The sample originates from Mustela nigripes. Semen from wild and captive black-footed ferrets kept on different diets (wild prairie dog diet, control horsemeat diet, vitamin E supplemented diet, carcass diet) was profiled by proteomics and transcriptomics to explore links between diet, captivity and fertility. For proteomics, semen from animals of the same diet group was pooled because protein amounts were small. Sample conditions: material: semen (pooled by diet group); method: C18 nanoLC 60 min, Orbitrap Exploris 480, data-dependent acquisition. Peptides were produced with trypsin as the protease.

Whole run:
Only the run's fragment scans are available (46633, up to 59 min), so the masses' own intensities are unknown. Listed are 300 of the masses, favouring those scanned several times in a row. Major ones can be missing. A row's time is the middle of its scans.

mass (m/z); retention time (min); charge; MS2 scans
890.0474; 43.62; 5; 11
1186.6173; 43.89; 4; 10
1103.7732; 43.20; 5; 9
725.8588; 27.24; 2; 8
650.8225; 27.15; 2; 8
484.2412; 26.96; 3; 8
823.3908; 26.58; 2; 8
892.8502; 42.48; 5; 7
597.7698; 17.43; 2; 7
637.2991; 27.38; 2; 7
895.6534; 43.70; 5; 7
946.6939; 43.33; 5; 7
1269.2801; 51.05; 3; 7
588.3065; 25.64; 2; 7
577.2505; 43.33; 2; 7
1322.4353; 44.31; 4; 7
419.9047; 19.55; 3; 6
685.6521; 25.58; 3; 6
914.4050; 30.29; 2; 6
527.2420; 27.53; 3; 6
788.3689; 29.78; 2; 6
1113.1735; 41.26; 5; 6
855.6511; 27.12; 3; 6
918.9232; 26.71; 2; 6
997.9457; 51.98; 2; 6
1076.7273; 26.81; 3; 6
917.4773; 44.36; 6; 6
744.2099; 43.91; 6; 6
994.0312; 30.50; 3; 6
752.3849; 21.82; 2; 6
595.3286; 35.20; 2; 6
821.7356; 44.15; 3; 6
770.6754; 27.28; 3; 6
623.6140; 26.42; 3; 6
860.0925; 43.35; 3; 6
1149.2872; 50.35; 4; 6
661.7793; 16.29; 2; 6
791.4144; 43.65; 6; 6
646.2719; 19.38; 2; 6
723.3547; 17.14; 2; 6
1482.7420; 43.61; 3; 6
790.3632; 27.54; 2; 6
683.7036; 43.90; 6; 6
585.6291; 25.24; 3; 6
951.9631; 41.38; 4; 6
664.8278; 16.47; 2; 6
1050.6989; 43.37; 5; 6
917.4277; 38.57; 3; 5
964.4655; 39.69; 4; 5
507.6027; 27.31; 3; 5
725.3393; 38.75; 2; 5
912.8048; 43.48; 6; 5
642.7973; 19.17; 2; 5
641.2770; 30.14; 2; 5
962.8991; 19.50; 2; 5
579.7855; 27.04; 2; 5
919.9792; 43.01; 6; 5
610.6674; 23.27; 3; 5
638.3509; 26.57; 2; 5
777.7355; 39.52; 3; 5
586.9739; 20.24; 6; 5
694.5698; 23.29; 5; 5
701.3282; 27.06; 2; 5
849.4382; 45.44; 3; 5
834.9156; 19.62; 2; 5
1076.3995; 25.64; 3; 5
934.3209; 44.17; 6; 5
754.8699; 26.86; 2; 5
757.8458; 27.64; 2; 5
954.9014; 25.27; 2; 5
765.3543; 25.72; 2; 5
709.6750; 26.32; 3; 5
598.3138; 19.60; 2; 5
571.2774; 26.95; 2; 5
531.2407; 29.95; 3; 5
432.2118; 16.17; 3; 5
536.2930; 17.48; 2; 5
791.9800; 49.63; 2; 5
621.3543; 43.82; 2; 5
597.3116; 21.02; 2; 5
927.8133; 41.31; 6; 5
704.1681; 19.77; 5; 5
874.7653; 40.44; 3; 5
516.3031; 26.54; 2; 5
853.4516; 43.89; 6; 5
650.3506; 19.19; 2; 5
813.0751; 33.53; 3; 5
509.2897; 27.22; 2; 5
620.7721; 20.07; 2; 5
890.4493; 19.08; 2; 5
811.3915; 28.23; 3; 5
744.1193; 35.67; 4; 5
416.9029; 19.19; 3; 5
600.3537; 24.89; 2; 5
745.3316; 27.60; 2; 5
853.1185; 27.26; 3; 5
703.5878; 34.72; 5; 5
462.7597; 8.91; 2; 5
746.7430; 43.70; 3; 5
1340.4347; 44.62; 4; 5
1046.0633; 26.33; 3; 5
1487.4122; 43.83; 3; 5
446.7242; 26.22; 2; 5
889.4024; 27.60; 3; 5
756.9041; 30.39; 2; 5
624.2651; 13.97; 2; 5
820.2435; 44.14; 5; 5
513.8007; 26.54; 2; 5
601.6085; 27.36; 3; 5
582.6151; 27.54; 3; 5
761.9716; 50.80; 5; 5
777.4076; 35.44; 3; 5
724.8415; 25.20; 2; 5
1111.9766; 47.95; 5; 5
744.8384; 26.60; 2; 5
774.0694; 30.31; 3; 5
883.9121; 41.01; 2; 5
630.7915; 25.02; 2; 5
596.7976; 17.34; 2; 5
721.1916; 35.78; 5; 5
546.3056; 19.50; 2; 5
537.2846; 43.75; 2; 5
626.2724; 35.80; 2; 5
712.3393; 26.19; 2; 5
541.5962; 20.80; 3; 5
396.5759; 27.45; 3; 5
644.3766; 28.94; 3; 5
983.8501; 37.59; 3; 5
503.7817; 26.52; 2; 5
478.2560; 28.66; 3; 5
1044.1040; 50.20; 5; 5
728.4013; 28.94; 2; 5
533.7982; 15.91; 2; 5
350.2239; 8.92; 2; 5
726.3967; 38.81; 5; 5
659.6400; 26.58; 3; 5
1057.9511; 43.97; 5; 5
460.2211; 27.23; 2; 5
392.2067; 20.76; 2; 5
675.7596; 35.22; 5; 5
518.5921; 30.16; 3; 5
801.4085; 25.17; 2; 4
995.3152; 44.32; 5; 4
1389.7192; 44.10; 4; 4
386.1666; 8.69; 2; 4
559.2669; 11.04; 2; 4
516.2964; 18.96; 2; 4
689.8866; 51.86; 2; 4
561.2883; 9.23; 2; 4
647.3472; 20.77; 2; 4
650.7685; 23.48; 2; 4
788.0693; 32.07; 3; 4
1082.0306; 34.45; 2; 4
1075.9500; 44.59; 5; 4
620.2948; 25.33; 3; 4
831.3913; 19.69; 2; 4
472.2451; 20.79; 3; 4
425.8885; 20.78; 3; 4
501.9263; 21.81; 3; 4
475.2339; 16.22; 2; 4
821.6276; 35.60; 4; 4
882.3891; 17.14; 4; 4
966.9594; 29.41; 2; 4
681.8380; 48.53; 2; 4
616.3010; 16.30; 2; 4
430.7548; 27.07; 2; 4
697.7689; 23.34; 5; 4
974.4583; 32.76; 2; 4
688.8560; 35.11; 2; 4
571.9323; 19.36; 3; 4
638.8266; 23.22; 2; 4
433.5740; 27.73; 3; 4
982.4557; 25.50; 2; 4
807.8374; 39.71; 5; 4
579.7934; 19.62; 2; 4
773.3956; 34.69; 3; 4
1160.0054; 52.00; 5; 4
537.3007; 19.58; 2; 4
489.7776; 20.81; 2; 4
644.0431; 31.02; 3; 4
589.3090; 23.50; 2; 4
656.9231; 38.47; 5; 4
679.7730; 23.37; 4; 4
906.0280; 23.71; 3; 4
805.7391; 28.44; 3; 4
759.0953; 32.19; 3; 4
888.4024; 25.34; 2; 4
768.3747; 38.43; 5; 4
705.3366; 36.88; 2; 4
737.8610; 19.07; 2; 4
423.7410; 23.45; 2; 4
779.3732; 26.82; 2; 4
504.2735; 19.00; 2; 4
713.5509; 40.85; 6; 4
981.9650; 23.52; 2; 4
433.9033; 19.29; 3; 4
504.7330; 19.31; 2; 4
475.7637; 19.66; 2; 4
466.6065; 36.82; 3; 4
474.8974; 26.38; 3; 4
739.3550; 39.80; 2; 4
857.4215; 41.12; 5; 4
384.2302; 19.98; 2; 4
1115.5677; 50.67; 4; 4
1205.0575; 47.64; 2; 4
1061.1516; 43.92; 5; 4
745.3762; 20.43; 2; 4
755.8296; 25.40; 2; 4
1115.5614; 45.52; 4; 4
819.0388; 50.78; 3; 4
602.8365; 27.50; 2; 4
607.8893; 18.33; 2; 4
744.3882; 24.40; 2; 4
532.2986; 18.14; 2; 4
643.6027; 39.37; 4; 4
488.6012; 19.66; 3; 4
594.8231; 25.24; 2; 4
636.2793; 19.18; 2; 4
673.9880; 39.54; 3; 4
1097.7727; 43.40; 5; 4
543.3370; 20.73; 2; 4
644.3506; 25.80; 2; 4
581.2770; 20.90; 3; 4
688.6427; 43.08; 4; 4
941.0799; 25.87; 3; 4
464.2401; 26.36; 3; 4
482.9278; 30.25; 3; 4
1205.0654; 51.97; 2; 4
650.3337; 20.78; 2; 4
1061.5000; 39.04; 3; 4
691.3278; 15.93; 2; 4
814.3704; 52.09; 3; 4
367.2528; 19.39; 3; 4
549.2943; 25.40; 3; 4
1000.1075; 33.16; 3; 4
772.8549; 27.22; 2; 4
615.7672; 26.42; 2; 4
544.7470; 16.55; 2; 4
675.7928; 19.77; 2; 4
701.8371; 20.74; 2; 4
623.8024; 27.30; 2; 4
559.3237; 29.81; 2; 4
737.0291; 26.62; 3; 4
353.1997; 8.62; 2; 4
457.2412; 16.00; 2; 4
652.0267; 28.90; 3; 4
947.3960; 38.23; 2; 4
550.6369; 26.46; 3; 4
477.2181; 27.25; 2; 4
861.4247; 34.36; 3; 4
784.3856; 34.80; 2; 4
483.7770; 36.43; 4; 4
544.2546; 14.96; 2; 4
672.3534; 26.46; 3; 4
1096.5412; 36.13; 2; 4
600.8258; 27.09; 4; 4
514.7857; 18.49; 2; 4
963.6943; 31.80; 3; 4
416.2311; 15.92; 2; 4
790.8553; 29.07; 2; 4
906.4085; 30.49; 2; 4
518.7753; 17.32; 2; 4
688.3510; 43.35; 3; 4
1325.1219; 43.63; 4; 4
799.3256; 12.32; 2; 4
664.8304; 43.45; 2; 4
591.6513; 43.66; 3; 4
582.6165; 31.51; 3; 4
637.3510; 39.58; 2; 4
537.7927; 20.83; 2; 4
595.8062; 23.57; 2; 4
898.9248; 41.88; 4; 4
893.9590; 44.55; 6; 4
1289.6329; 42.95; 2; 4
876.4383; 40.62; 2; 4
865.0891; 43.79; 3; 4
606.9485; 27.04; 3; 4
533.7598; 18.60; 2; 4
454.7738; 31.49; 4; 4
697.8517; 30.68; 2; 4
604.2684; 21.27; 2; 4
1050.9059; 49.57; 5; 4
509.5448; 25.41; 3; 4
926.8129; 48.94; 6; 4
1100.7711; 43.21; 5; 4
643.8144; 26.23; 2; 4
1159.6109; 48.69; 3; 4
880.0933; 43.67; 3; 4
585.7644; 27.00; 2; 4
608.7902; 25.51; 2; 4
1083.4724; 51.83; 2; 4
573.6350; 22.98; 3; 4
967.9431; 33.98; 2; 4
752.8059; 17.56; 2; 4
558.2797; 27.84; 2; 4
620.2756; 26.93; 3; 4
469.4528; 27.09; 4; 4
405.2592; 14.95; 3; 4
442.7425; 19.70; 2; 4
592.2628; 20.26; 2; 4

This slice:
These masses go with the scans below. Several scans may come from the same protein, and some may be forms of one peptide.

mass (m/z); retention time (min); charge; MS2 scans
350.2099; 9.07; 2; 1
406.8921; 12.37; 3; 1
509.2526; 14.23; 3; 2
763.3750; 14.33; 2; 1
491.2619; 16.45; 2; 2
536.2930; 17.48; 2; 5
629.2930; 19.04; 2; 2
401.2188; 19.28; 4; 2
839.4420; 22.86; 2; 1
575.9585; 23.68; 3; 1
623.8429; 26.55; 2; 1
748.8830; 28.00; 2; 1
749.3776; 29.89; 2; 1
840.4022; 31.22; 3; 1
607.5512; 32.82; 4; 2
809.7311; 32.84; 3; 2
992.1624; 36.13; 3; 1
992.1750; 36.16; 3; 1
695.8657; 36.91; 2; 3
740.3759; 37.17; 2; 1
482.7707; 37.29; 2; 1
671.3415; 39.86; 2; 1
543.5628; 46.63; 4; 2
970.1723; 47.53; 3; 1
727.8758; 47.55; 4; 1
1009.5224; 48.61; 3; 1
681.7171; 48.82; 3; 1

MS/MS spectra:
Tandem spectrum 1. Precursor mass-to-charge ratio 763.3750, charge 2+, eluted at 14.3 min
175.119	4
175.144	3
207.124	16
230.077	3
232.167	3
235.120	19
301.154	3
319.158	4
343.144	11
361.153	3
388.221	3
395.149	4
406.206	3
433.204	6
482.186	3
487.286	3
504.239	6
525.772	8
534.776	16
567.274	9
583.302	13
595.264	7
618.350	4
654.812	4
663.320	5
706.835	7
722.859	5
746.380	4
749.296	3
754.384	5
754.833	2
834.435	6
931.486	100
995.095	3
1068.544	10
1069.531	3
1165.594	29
Potential peptides:
* LSC[Carbamidomethyl]PHPSEVLGSSR (prob. 0.99)
Source protein: Glutathione peroxidase (M3XQA0, Mustela putorius)
Fragment assignments: y1 at 175.12, internal PH-CO at 207.12, internal PH at 235.12, b3-H2O at 343.14, b3 at 361.15, internal C[Carbamidomethyl]PH at 395.15, y4 at 406.21, internal SC[Carbamidomethyl]PH at 482.19, b9^2 at 504.24, y10-H2O^2 at 525.77, y10^2 at 534.78, a5 at 567.27, y11^2 at 583.30, b5 at 595.26, y6 at 618.35, y12-NH3^2 at 654.81, y12^2 at 663.32, y13^2 at 706.84, y8 at 834.44, y9 at 931.49, y10 at 1068.54, y11 at 1165.59

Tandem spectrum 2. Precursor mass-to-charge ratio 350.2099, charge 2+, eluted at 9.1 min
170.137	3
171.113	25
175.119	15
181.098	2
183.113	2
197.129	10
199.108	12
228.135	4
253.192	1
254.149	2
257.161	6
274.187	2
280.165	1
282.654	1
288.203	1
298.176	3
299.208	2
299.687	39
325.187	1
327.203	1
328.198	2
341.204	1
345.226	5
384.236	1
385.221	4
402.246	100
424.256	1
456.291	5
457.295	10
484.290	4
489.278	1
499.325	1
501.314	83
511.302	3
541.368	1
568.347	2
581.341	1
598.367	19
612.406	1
Potential peptides:
* TPVGAVR (prob. 0.99)
Source protein: Glutathione peroxidase (M3XQA0, Mustela putorius)
Fragment assignments: a2 at 171.11, y1 at 175.12, b2-H2O at 181.10, internal PV at 197.13, b2 at 199.11, internal VGA at 228.14, internal PVG at 254.15, y2-NH3 at 257.16, y2 at 274.19, b3-H2O at 280.17, b3 at 298.18, y6^2 at 299.69, internal PVGA at 325.19, internal VGAV at 327.20, y3-NH3 at 328.20, prec-H2O^2 at 341.20, y3 at 345.23, y4-H2O at 384.24, y4-NH3 at 385.22, y4 at 402.25, internal PVGAV at 424.26, y5-NH3 at 484.29, y5 at 501.31, y6-NH3 at 581.34, y6 at 598.37

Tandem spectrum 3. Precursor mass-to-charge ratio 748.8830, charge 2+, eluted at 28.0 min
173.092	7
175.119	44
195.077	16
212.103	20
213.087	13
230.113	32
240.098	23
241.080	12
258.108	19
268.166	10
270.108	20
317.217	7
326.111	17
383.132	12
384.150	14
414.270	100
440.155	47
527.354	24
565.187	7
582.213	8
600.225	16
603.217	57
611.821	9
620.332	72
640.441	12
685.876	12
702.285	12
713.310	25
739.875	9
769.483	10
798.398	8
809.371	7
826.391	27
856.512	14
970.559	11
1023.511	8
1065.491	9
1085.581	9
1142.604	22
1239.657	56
Potential peptides:
* QEPGDNSEILPGLK (prob. 0.99)
Source protein: Glutathione peroxidase (M3XQA0, Mustela putorius)
Fragment assignments: a2 at 230.11, b2-H2O at 240.10, b2-NH3 at 241.08, b2 at 258.11, internal LPG at 268.17, internal PGD at 270.11, y3 at 317.22, internal PGDN at 384.15, y4 at 414.27, y5 at 527.35, internal PGDNSE at 600.23, y12-NH3^2 at 611.82, y12^2 at 620.33, y6 at 640.44, prec-H2O^2 at 739.88, y7 at 769.48, y8 at 856.51, y9 at 970.56, b10-H2O at 1065.49, y10 at 1085.58, y11 at 1142.60, y12 at 1239.66

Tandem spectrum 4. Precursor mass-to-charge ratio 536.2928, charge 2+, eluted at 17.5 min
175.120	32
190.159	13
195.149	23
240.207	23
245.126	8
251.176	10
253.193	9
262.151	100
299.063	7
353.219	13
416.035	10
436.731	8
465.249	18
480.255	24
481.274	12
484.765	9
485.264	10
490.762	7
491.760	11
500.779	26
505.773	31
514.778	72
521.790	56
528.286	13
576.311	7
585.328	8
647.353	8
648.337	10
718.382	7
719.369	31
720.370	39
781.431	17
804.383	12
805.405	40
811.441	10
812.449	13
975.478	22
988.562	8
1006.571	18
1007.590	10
Potential peptides: not identified

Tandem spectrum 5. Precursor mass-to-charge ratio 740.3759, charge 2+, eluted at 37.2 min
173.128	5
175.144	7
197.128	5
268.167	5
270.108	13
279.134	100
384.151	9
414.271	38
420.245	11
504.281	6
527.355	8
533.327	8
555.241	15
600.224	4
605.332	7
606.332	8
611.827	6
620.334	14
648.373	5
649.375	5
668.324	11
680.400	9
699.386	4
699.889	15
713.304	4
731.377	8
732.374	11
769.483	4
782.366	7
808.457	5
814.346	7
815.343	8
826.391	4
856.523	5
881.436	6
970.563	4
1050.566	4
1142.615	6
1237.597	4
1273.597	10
Compared with scan 3, the neutral mass is about 17.01 Da lighter. Shared peaks include scan 3's y4, y5, y7, y8, y9, y11 and y12^2.
Potential peptides:
* [Gln->pyro-Glu]-QEPGDNSEILPGLK (prob. 0.90)
Source protein: Glutathione peroxidase (M3XQA0, Mustela putorius)
Fragment assignments: internal LPG at 268.17, internal PGD at 270.11, internal PGDN at 384.15, y4 at 414.27, y8-NH3^2 at 420.25, y5 at 527.36, internal PGDNSE at 600.22, y12-NH3^2 at 611.83, y12^2 at 620.33, y7 at 769.48, y8 at 856.52, y9 at 970.56, y11 at 1142.62

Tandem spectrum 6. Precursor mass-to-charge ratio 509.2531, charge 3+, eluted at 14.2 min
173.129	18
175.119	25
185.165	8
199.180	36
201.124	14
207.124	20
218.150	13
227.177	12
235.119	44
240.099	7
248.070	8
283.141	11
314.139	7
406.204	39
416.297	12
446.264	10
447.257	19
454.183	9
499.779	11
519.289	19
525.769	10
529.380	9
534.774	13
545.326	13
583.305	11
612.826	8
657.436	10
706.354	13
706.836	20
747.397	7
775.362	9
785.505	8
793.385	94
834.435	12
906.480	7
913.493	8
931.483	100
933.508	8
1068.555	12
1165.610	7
Same neutral mass as scan 1, in a different charge state and at about the same time. Recurring here: that scan's y4, y8, y9, y10, y10^2, y11, y11^2 and y13^2.
Potential peptides:
* LSC[Carbamidomethyl]PHPSEVLGSSR (prob. 0.99)
Source protein: Glutathione peroxidase (M3XQA0, Mustela putorius)
Fragment assignments: a2 at 173.13, y1 at 175.12, b2 at 201.12, internal PH-CO at 207.12, internal PH at 235.12, internal SC[Carbamidomethyl] at 248.07, y4 at 406.20, y5 at 519.29, y10-H2O^2 at 525.77, y10^2 at 534.77, y11^2 at 583.31, y13^2 at 706.84, y7 at 747.40, y8 at 834.44, y9 at 931.48, y10 at 1068.56, y11 at 1165.61

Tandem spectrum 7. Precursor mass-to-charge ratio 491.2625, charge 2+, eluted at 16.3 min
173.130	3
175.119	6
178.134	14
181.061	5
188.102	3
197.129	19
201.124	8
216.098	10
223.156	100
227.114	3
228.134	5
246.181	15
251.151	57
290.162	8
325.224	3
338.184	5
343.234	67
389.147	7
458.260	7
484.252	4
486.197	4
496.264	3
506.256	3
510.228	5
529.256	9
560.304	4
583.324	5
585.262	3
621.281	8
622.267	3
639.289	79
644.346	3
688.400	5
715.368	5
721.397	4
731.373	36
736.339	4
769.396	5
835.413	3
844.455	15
Potential peptides:
* HISWDPVK (prob. 0.99)
Source protein: Glutathione peroxidase (M3XQA0, Mustela putorius)
Fragment assignments: internal IS-CO at 173.13, internal PV at 197.13, internal IS at 201.12, a2 at 223.16, y2 at 246.18, b2 at 251.15, y3-H2O at 325.22, b3 at 338.18, y3 at 343.23, internal SWD at 389.15, y4 at 458.26, internal SWDP at 486.20, b4-H2O at 506.26, b5-H2O at 621.28, b5 at 639.29, y5 at 644.35, y6 at 731.37, b6 at 736.34, b7 at 835.41, y7 at 844.46

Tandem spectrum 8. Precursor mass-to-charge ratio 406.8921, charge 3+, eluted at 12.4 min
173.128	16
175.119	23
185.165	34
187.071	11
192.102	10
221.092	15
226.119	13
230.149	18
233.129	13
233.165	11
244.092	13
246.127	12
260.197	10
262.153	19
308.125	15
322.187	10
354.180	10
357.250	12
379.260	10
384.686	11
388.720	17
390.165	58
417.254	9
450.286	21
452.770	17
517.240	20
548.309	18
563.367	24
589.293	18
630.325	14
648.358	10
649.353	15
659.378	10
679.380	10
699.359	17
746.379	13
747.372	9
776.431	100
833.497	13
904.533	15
Potential peptides:
* ADQAGNVIFRK (prob. 0.99)
Source protein: Succinyl-CoA:3-ketoacid-coenzyme A transferase (OXCT1, M3YSQ1, Mustela putorius)
Fragment assignments: b2 at 187.07, y7^2 at 417.25, y3 at 450.29, y8^2 at 452.77, y4 at 563.37, y7 at 833.50, y8 at 904.53

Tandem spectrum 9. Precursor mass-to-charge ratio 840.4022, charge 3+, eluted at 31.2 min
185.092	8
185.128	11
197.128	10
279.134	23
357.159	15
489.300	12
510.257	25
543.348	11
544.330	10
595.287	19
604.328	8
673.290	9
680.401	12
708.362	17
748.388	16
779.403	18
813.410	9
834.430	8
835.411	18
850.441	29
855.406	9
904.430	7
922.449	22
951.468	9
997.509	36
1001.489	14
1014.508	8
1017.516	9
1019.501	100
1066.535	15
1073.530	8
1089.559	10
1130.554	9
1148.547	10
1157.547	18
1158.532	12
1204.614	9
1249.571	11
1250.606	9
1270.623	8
Potential peptides:
* LASGEHIAAFC[Carbamidomethyl]LTEPSSGSDAASIK (prob. 0.90)
Source protein: Complex I assembly factor ACAD9, mitochondrial (ACAD9, M3Z0R6, Mustela putorius)
Fragment assignments: internal PS at 185.09, b2 at 185.13, y5 at 489.30, y11^2 at 510.26, b6 at 595.29, y6 at 604.33, b7 at 708.36, y8 at 748.39, b8 at 779.40, y9 at 835.41, b9 at 850.44, y10-H2O at 904.43, y10 at 922.45, b10 at 997.51, y11-H2O at 1001.49, y11 at 1019.50, y12-H2O at 1130.55, y12 at 1148.55, b11 at 1157.55, y13 at 1249.57, b12 at 1270.62

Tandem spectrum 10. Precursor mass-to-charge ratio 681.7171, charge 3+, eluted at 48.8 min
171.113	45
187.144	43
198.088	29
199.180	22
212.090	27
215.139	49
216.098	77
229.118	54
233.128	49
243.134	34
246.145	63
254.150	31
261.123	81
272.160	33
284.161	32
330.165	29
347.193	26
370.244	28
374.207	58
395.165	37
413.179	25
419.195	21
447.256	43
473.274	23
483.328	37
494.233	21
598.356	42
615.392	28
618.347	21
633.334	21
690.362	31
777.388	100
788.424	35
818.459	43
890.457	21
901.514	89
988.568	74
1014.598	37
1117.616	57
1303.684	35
Potential peptides:
* GLTLIELWEGLTVDDIKK (prob. 0.90)
Source protein: Succinyl-CoA:3-ketoacid-coenzyme A transferase (OXCT1, M3YSQ1, Mustela putorius)
Fragment assignments: b2 at 171.11, b3-H2O at 254.15, b3 at 272.16, y5 at 618.35, y7 at 818.46, y9 at 988.57, y10 at 1117.62, y11 at 1303.68

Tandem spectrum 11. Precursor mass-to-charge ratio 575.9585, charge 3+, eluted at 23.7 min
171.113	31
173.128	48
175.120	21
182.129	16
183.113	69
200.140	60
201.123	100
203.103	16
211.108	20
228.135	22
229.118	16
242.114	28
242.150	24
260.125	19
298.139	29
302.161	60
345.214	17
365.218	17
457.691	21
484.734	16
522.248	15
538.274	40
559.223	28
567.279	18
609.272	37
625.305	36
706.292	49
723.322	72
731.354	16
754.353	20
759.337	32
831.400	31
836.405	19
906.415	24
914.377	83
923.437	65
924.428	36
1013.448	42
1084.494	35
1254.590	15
Potential peptides:
* TTGLVGLAVC[Carbamidomethyl]ESPHER (prob. 0.99)
Source protein: NADH dehydrogenase [ubiquinone] 1 alpha subcomplex subunit 5 (NDUFA5, M3Y606, Mustela putorius)
Fragment assignments: y1 at 175.12, b2 at 203.10, b3-H2O at 242.11, internal GLA at 242.15, b3 at 260.13, y7^2 at 457.69, y4 at 538.27, y5 at 625.31, y6 at 754.35, y7 at 914.38, y8 at 1013.45, y9 at 1084.49, y11 at 1254.59

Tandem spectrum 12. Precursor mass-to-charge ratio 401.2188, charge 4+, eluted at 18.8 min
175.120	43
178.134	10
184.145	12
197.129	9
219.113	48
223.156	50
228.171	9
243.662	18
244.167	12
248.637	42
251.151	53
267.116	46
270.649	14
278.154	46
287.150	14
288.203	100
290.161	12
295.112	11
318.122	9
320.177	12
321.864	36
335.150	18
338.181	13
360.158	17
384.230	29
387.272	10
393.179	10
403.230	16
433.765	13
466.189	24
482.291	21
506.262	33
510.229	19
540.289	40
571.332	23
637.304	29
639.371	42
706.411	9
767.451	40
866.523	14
Against scan 7, this peptide measures about 620.34 Da heavier. The peaks in common include that scan's b2 and b3. Shifted by that mass: that scan's y2 to 866.52 (y7 here).
Potential peptides:
* HISWDPVKVHDIR (prob. 0.99)
Source protein: Glutathione peroxidase (M3XQA0, Mustela putorius)
Fragment assignments: y1 at 175.12, internal PV at 197.13, a2 at 223.16, internal VK at 228.17, b2 at 251.15, y4^2 at 270.65, y2 at 288.20, y8^3 at 321.86, b3 at 338.18, y6^2 at 384.23, y3 at 403.23, y7^2 at 433.77, y8^2 at 482.29, y4 at 540.29, y6 at 767.45, y7 at 866.52

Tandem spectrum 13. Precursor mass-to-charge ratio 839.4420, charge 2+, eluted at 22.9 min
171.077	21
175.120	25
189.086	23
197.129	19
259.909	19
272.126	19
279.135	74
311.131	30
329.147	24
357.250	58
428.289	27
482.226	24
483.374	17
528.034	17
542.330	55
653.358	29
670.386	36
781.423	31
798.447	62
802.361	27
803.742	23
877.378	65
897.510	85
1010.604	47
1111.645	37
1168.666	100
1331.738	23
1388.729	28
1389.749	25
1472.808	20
Potential peptides:
* TSTGYGTLVQQGGAPIK (prob. 0.99)
Source protein: Succinyl-CoA:3-ketoacid-coenzyme A transferase (OXCT1, M3YSQ1, Mustela putorius)
Fragment assignments: b2-H2O at 171.08, b2 at 189.09, b3-H2O at 272.13, b4-H2O at 329.15, y3 at 357.25, y4 at 428.29, y6 at 542.33, y7-NH3 at 653.36, y7 at 670.39, y8-NH3 at 781.42, y8 at 798.45, y9 at 897.51, y10 at 1010.60, y11 at 1111.65, y12 at 1168.67, y13 at 1331.74, y14 at 1388.73

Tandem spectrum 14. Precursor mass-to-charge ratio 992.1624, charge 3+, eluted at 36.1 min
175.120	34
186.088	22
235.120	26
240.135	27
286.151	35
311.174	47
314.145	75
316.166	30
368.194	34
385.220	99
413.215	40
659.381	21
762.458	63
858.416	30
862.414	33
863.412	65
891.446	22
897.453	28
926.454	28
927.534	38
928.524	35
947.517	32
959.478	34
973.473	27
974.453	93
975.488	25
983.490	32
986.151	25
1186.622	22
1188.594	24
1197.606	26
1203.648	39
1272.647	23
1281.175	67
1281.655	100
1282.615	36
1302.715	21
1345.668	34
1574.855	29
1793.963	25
Potential peptides: no peptide assigned

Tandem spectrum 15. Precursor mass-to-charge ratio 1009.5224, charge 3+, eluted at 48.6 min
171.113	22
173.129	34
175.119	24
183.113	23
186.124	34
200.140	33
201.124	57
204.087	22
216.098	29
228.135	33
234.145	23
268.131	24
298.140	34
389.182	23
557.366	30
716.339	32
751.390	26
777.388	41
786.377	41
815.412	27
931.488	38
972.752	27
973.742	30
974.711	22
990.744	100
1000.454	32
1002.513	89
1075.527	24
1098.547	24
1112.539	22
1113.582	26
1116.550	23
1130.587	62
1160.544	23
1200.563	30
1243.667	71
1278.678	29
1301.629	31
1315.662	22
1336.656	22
Potential peptides:
* KLEDQLQC[Carbamidomethyl]GQLEEVILQAENELSLAR (prob. 0.90)
Source protein: NADH dehydrogenase [ubiquinone] 1 alpha subcomplex subunit 5 (NDUFA5, M3Y606, Mustela putorius)
Fragment assignments: y1 at 175.12, b13^2 at 786.38, y8 at 931.49, y9 at 1002.51, y10 at 1130.59, b10 at 1200.56, y11 at 1243.67

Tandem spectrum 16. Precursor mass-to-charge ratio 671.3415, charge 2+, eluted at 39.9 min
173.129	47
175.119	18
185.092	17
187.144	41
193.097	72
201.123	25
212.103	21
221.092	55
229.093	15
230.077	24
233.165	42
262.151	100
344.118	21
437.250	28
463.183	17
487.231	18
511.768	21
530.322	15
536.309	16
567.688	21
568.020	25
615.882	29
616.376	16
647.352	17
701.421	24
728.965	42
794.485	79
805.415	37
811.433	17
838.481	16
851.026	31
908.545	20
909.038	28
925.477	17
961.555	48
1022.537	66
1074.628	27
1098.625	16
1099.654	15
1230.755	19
Potential peptides:
* GYVPNFQLFEK (prob. 0.75)
* something unlisted (prob. 0.25)
Source protein: Glutathione peroxidase (M3XQA0, Mustela putorius), if the peptide is right
Fragment assignments: a2 at 193.10, b2 at 221.09, internal PNFQ at 487.23, y8^2 at 511.77, y4 at 536.31, y6 at 811.43, y7 at 925.48, y8 at 1022.54

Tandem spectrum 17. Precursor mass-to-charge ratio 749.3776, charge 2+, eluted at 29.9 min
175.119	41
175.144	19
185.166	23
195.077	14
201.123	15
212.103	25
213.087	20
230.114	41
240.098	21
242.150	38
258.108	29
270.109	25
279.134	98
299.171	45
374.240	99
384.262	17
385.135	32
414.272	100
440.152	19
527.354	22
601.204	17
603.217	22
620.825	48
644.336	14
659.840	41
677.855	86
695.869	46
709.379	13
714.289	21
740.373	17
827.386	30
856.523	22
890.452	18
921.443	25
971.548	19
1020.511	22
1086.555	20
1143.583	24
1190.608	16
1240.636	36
Relative to scan 3, the neutral mass is about 0.99 Da heavier. The peaks in common include that scan's b2, y4, y5 and y8. Moved by the same mass, divided by the ion's charge: that scan's y9 to 971.55, y10 to 1086.56, y11 to 1143.58, y12 to 1240.64, y12^2 to 620.83.
Potential peptides:
* QEPGDN[Deamidated]SEILPGLK (prob. 0.98)
Source protein: Glutathione peroxidase (M3XQA0, Mustela putorius)
Fragment assignments: a2 at 230.11, b2-H2O at 240.10, b2 at 258.11, internal PGD at 270.11, internal PGDN[Deamidated] at 385.14, y4 at 414.27, y5 at 527.35, y12^2 at 620.83, prec-H2O^2 at 740.37, y8 at 856.52, y9 at 971.55, y10 at 1086.56, y11 at 1143.58, y12 at 1240.64

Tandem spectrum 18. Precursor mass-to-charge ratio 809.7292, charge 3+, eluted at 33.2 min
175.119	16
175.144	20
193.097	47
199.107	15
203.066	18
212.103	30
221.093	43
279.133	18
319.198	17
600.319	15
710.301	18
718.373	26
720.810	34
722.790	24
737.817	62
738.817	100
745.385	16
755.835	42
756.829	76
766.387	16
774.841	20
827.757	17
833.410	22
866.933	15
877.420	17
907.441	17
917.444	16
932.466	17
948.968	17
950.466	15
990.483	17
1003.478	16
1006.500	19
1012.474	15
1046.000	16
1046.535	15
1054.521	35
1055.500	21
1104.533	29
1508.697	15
Potential peptides:
* GYVPNFQLFEKGDVN[Deamidated]GEKEQK (prob. 0.90)
Source protein: Glutathione peroxidase (M3XQA0, Mustela putorius)
Fragment assignments: a2 at 193.10, b2 at 221.09, internal PNFQL at 600.32, y6 at 718.37, y7 at 833.41, y15-NH3^2 at 866.93, y8 at 932.47, y16^2 at 948.97, b18-H2O^2 at 1003.48, y18-NH3^2 at 1046.00, y18^2 at 1054.52, y10 at 1104.53

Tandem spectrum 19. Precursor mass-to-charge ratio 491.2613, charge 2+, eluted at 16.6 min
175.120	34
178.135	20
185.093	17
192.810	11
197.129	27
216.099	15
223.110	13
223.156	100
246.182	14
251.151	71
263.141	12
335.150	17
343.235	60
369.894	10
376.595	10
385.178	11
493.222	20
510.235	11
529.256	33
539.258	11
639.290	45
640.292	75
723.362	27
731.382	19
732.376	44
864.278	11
The same precursor as scan 7 and at about the same time. Shared peaks include that scan's b2, b5, y2 and y3.
Potential peptides:
* HISWDPVK (prob. 0.85)
* something unlisted (prob. 0.15)
Source protein: Glutathione peroxidase (M3XQA0, Mustela putorius)
Fragment assignments: internal PV at 197.13, a2 at 223.16, y2 at 246.18, b2 at 251.15, y3 at 343.24, b5 at 639.29

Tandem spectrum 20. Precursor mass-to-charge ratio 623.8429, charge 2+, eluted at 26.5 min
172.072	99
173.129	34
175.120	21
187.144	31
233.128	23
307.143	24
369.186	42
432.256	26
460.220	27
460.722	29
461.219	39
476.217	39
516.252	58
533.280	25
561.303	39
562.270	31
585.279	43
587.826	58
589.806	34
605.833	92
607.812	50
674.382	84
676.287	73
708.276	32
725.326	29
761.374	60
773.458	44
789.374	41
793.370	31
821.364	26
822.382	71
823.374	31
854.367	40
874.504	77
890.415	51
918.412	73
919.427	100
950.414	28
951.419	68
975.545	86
Potential peptides:
* GNVTTVIETVGR isolated at M+1 (prob. 0.99)
Source protein: Complex I assembly factor ACAD9, mitochondrial (ACAD9, M3Z0R6, Mustela putorius)
Fragment assignments: b2 at 172.07, y1 at 175.12, y4 at 432.26, y5 at 561.30, y6 at 674.38, y7 at 773.46, y8 at 874.50, y9 at 975.55

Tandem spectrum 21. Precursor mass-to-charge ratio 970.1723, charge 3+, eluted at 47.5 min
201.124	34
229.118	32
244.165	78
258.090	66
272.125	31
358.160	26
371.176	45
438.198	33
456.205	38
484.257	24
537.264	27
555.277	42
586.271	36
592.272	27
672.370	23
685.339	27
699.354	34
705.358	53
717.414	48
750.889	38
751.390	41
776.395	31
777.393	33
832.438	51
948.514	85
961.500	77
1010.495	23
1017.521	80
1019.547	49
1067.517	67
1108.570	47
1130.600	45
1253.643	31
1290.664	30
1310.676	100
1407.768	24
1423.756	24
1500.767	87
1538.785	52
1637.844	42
Potential peptides:
* AAETTVVEVEEIVDIGSFAPEDIHIPK (prob. 0.90)
Source protein: Succinyl-CoA:3-ketoacid-coenzyme A transferase (OXCT1, M3YSQ1, Mustela putorius)
Fragment assignments: y2 at 244.17, b3 at 272.13, internal EVE at 358.16, b5-H2O at 456.21, b6-H2O at 555.28, internal PEDIH at 592.27, internal PEDIHI at 705.36, y8 at 948.51, y9 at 1019.55, y11 at 1253.64, y12 at 1310.68, y13 at 1423.76, y14 at 1538.79, y15 at 1637.84

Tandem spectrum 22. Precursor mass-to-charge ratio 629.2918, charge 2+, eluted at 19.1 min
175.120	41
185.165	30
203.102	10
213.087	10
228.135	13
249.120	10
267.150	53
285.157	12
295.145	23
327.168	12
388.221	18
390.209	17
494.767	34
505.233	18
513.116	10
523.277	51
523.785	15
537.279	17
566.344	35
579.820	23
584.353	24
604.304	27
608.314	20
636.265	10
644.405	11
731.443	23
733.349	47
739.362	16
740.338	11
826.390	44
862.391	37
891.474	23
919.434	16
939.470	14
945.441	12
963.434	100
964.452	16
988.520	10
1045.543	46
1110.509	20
Potential peptides:
* FFTEEVDSQR (prob. 0.99)
Source protein: Complex I assembly factor ACAD9, mitochondrial (ACAD9, M3Z0R6, Mustela putorius)
Fragment assignments: y1 at 175.12, a2 at 267.15, b2 at 295.15, y3 at 390.21, y4 at 505.23, y5 at 604.30, b5-H2O at 636.27, y6 at 733.35, y7 at 862.39, y8-H2O at 945.44, y8 at 963.43, y9 at 1110.51
Likely also present: VLGPC[Carbamidomethyl]SDILKR (2+), giving y5 at 644.41, y6 at 731.44, y7 at 891.47, y8 at 988.52, y9 at 1045.54

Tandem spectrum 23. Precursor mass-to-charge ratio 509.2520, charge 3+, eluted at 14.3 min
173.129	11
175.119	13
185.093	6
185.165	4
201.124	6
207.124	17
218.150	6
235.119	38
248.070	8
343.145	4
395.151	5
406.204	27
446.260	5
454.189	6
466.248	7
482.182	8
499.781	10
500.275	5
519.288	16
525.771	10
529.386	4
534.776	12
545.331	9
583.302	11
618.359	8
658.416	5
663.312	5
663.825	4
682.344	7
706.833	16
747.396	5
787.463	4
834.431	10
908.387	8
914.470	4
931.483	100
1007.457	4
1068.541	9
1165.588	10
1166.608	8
The same neutral mass as scan 1, in a different charge state and at about the same time. Shared peaks include scan 1's y8, y9, y10, y10^2, y11, y11^2, y12^2 and y13^2.
Potential peptides:
* LSC[Carbamidomethyl]PHPSEVLGSSR (prob. 0.99)
Source protein: Glutathione peroxidase (M3XQA0, Mustela putorius)
Fragment assignments: a2 at 173.13, y1 at 175.12, internal PS at 185.09, b2 at 201.12, internal PH-CO at 207.12, internal PH at 235.12, internal SC[Carbamidomethyl] at 248.07, b3-H2O at 343.15, internal C[Carbamidomethyl]PH at 395.15, y4 at 406.20, y9^2 at 466.25, internal SC[Carbamidomethyl]PH at 482.18, y5 at 519.29, y10-H2O^2 at 525.77, y10^2 at 534.78, y11^2 at 583.30, y6 at 618.36, y12^2 at 663.31, y13^2 at 706.83, y7 at 747.40, y8 at 834.43, b8 at 908.39, y9 at 931.48, b9 at 1007.46, y10 at 1068.54, y11 at 1165.59

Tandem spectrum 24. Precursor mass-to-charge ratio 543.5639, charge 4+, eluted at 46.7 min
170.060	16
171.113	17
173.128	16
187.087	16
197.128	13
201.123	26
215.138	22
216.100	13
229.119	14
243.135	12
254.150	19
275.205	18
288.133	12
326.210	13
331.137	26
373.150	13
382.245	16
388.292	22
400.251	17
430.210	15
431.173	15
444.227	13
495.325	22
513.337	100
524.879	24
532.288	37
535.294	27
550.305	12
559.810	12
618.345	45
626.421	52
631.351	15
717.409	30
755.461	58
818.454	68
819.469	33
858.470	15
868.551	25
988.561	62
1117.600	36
Compared with scan 10, this peptide measures about 128.10 Da heavier. Recurring here: scan 10's y5, y7, y9 and y10. Shifted by that mass: scan 10's b3 to 400.25 (b4 here).
Potential peptides:
* KGLTLIELWEGLTVDDIKK (prob. 0.99)
Source protein: Succinyl-CoA:3-ketoacid-coenzyme A transferase (OXCT1, M3YSQ1, Mustela putorius)
Fragment assignments: internal GL at 171.11, internal TV-CO at 173.13, internal LT-H2O at 197.13, internal TV at 201.12, internal LT at 215.14, internal IE at 243.14, y2 at 275.21, internal WEG at 373.15, b4-H2O at 382.25, y3 at 388.29, b4 at 400.25, internal TVDD at 431.17, b5-H2O at 495.33, b5 at 513.34, y10-H2O^2 at 550.31, y5 at 618.35, b6 at 626.42, y6 at 717.41, b7 at 755.46, y7 at 818.45, b8 at 868.55, y9 at 988.56, y10 at 1117.60

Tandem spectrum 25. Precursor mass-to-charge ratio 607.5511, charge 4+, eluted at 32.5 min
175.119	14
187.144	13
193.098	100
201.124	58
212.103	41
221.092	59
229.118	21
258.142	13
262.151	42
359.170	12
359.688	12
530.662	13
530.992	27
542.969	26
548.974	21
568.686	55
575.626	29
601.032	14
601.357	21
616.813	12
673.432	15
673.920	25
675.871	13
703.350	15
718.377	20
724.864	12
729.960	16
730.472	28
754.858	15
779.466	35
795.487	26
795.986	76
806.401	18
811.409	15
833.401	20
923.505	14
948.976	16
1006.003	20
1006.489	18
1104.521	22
The same neutral mass as scan 18, in a different charge state. Shared peaks include scan 18's b2, y6, y7, y10 and y16^2.
Potential peptides:
* GYVPNFQLFEKGDVN[Deamidated]GEKEQK (prob. 0.99)
Source protein: Glutathione peroxidase (M3XQA0, Mustela putorius)
Fragment assignments: a2 at 193.10, b2 at 221.09, y2-NH3 at 258.14, internal PNF at 359.17, y6^2 at 359.69, y11^2 at 616.81, y18^3 at 703.35, y6 at 718.38, y13^2 at 754.86, y14^2 at 811.41, y7 at 833.40, y16^2 at 948.98, y17^2 at 1006.00, y10 at 1104.52

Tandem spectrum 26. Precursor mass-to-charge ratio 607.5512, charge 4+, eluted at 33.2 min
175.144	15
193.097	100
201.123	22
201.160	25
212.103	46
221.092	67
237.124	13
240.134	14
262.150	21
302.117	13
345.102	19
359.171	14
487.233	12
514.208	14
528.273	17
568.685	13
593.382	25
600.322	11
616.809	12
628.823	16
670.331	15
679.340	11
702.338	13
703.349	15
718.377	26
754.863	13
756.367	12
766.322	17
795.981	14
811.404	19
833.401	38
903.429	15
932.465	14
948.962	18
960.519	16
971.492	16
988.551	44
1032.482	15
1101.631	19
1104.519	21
Same precursor as scan 25. The peaks in common include scan 25's y6, y7, y10, y11^2, y13^2, y14^2, y16^2 and y18^3.
Potential peptides:
* GYVPNFQLFEKGDVN[Deamidated]GEKEQK (prob. 0.98)
Source protein: Glutathione peroxidase (M3XQA0, Mustela putorius)
Fragment assignments: a2 at 193.10, internal PN at 212.10, b2 at 221.09, internal PNF at 359.17, internal PNFQ at 487.23, y11^2 at 616.81, y18^3 at 703.35, y6 at 718.38, y13^2 at 754.86, y14^2 at 811.40, y7 at 833.40, y8 at 932.47, y16^2 at 948.96, y10 at 1104.52

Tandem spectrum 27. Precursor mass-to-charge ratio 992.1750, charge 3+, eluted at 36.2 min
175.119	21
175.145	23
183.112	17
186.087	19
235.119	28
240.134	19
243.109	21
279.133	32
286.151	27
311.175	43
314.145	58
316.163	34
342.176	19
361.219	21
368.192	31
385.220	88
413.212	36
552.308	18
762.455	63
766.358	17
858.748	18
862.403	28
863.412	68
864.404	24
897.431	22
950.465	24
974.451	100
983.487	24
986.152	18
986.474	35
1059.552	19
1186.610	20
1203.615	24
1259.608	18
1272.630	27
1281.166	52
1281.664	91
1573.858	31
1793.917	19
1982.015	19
Potential peptides:
* AGGAGVPAFYTSTGYGTLVQQGGAPIKYNK isolated at M+1 (prob. 0.60)
* something unlisted (prob. 0.40)
Source protein: Succinyl-CoA:3-ketoacid-coenzyme A transferase (OXCT1, M3YSQ1, Mustela putorius), if the peptide is right
Fragment assignments: b3 at 186.09, internal QGG at 243.11, a5 at 286.15, b5 at 314.15, internal PAF at 316.16, a6 at 385.22, b6 at 413.21, y4 at 552.31, y6 at 762.46, prec-NH3^3 at 986.15, y11-NH3 at 1186.61, y24-NH3^2 at 1272.63, y24^2 at 1281.17, y24^2 iso1 at 1281.66, y15 at 1573.86, y19 at 1982.02

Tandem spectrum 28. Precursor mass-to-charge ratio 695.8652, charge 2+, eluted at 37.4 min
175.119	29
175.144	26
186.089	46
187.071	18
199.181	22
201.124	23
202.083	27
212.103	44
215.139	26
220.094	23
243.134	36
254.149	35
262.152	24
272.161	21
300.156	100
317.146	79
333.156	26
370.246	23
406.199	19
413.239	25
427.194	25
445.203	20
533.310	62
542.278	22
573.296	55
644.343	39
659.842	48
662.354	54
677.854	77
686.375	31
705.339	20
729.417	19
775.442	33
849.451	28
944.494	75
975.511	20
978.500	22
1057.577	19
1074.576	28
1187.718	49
Potential peptides:
* ADILEYLKQPNS (prob. 0.99)
Source protein: Glutathione peroxidase (M3XQA0, Mustela putorius)
Fragment assignments: b2 at 187.07, y2-H2O at 202.08, y2 at 220.09, a3 at 272.16, b3 at 300.16, y3 at 317.15, internal LKQ at 370.25, internal LEY at 406.20, b4 at 413.24, y4-H2O at 427.19, y4 at 445.20, internal YLKQ at 533.31, b5 at 542.28, y5 at 573.30, y6 at 686.38, b6 at 705.34, y7 at 849.45, y8 at 978.50, b9-NH3 at 1057.58, b9 at 1074.58

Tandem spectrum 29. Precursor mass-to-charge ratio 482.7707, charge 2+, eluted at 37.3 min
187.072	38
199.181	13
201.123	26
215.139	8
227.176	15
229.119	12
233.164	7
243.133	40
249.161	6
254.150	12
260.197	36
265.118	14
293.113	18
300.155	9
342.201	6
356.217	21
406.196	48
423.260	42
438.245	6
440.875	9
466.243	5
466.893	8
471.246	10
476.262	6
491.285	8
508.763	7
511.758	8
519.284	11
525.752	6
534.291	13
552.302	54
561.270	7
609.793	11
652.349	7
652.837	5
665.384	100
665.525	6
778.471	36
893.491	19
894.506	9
Against scan 28, the neutral mass is about 426.19 Da lighter. Shared peaks include scan 28's b2 and b3. Moved by the same mass: that scan's y7 to 423.26 (y3 here), y8 to 552.30 (y4 here).
Potential peptides:
* ADILEYLK (prob. 0.99)
Source protein: Glutathione peroxidase (M3XQA0, Mustela putorius)
Fragment assignments: b2 at 187.07, internal IL-CO at 199.18, internal DI-CO at 201.12, internal LE-CO at 215.14, internal IL at 227.18, internal DI at 229.12, internal LE at 243.13, y2 at 260.20, internal EY-CO at 265.12, internal EY at 293.11, b3 at 300.16, internal DIL at 342.20, internal ILE at 356.22, internal LEY at 406.20, y3 at 423.26, y7-H2O^2 at 438.25, internal DILE at 471.25, internal ILEY at 519.28, y4-H2O at 534.29, y4 at 552.30, y5 at 665.38, y6 at 778.47, y7 at 893.49

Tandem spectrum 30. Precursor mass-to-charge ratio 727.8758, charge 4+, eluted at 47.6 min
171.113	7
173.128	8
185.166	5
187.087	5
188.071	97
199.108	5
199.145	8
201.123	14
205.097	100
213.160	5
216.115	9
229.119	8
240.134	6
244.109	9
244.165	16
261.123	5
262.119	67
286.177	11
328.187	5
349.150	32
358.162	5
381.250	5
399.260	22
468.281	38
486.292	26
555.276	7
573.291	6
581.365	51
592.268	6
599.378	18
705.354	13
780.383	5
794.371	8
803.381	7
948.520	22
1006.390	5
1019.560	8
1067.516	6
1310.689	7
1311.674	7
Same neutral mass as scan 21, at another charge and at about the same time. Shared peaks include that scan's y2, y8, y9 and y12.
Potential peptides:
* AAETTVVEVEEIVDIGSFAPEDIHIPK (prob. 0.60)
* something unlisted (prob. 0.40)
Source protein: Succinyl-CoA:3-ketoacid-coenzyme A transferase (OXCT1, M3YSQ1, Mustela putorius), if the peptide is right
Fragment assignments: y2 at 244.17, b6-H2O at 555.28, b6 at 573.29, y8 at 948.52, y9 at 1019.56, y12 at 1310.69

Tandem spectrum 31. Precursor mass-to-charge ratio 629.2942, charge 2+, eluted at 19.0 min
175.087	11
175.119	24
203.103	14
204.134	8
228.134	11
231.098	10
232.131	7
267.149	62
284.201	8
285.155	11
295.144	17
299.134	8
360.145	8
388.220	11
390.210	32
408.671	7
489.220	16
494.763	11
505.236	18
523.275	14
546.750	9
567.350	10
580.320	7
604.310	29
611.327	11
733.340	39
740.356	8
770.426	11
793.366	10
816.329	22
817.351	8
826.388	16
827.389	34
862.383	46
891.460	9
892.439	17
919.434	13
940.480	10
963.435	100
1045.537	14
Same precursor as scan 22 and at about the same time. Shared peaks include that scan's b2, y1, y3, y4, y5, y6, y7 and y8.
Potential peptides:
* FFTEEVDSQR (prob. 0.90)
Source protein: Complex I assembly factor ACAD9, mitochondrial (ACAD9, M3Z0R6, Mustela putorius)
Fragment assignments: y1 at 175.12, internal TE-CO at 203.10, internal TE at 231.10, a2 at 267.15, b2 at 295.14, y3 at 390.21, y4 at 505.24, y9-H2O^2 at 546.75, y5 at 604.31, y6 at 733.34, y7 at 862.38, y8 at 963.44

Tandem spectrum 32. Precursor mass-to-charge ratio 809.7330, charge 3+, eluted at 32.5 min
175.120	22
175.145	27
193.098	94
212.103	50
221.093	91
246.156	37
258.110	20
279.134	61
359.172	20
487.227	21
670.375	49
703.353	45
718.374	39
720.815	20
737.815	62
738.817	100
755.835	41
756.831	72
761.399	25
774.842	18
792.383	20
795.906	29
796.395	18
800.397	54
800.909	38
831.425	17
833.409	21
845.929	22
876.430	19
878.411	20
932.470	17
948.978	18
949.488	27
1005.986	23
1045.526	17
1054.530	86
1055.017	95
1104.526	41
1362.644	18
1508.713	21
The same neutral mass as scan 26, at another charge. The peaks in common include scan 26's b2, y6, y7, y8, y10, y16^2 and y18^3.
Potential peptides:
* GYVPNFQLFEKGDVN[Deamidated]GEKEQK (prob. 0.90)
Source protein: Glutathione peroxidase (M3XQA0, Mustela putorius)
Fragment assignments: a2 at 193.10, b2 at 221.09, internal PNF at 359.17, internal PNFQ at 487.23, y18^3 at 703.35, y6 at 718.37, y7 at 833.41, y8 at 932.47, y16^2 at 948.98, y16^2 iso1 at 949.49, y17^2 at 1005.99, y18-H2O^2 at 1045.53, y18^2 at 1054.53, y10 at 1104.53, y13 at 1508.71

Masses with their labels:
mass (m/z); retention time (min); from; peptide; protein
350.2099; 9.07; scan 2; TPVGAVR; Glutathione peroxidase (M3XQA0)
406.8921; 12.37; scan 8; ADQAGNVIFRK; OXCT1
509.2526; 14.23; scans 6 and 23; LSC[Carbamidomethyl]PHPSEVLGSSR; Glutathione peroxidase (M3XQA0)
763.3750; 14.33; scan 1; LSC[Carbamidomethyl]PHPSEVLGSSR; Glutathione peroxidase (M3XQA0)
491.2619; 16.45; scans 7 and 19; HISWDPVK; Glutathione peroxidase (M3XQA0)
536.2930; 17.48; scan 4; unknown; -
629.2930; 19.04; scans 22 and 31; FFTEEVDSQR; ACAD9
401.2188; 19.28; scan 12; HISWDPVKVHDIR; Glutathione peroxidase (M3XQA0)
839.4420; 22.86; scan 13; TSTGYGTLVQQGGAPIK; OXCT1
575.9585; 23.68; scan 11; TTGLVGLAVC[Carbamidomethyl]ESPHER; NDUFA5
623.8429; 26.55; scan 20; GNVTTVIETVGR isolated at M+1; ACAD9
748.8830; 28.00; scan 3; QEPGDNSEILPGLK; Glutathione peroxidase (M3XQA0)
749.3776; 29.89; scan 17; QEPGDN[Deamidated]SEILPGLK; Glutathione peroxidase (M3XQA0)
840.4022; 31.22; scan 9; LASGEHIAAFC[Carbamidomethyl]LTEPSSGSDAASIK; ACAD9
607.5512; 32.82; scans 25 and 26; GYVPNFQLFEKGDVN[Deamidated]GEKEQK; Glutathione peroxidase (M3XQA0)
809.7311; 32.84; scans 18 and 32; GYVPNFQLFEKGDVN[Deamidated]GEKEQK; Glutathione peroxidase (M3XQA0)
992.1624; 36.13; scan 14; unknown; -
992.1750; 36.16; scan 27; AGGAGVPAFYTSTGYGTLVQQGGAPIKYNK isolated at M+1 (uncertain); OXCT1, if the peptide is right
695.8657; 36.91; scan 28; ADILEYLKQPNS; Glutathione peroxidase (M3XQA0)
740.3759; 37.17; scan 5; [Gln->pyro-Glu]-QEPGDNSEILPGLK; Glutathione peroxidase (M3XQA0)
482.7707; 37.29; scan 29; ADILEYLK; Glutathione peroxidase (M3XQA0)
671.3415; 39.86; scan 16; GYVPNFQLFEK (uncertain); Glutathione peroxidase (M3XQA0), if the peptide is right
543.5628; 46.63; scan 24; KGLTLIELWEGLTVDDIKK; OXCT1
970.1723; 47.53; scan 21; AAETTVVEVEEIVDIGSFAPEDIHIPK; OXCT1
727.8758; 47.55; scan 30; AAETTVVEVEEIVDIGSFAPEDIHIPK (uncertain); OXCT1, if the peptide is right
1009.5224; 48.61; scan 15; KLEDQLQC[Carbamidomethyl]GQLEEVILQAENELSLAR; NDUFA5
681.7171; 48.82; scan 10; GLTLIELWEGLTVDDIKK; OXCT1

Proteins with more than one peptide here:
- Scans 1, 2, 3, 5, 6, 7, 12, 17, 18, 19, 23, 25, 26, 28, 29 and 32: 8 peptides of Glutathione peroxidase (M3XQA0, Mustela putorius). These scans cover residues 107-120, 127-147, 154-180 and 202-220 of its 221 residues. Scan 16 may belong here too.
- Scans 8, 10, 13, 21 and 24: 5 peptides of Succinyl-CoA:3-ketoacid-coenzyme A transferase (OXCT1, M3YSQ1, Mustela putorius). These scans cover residues 157-173, 215-225, 237-263 and 482-500 of its 520 residues. Scans 27 and 30 may belong here too.
- Scans 9, 20, 22 and 31: 3 peptides of Complex I assembly factor ACAD9, mitochondrial (ACAD9, M3Z0R6, Mustela putorius). These scans cover residues 77-86, 169-193 and 458-469 of its 621 residues.
- Scans 11 and 15: 2 peptides of NADH dehydrogenase [ubiquinone] 1 alpha subcomplex subunit 5 (NDUFA5, M3Y606, Mustela putorius). These scans cover residues 8-23 and 67-92 of its 116 residues.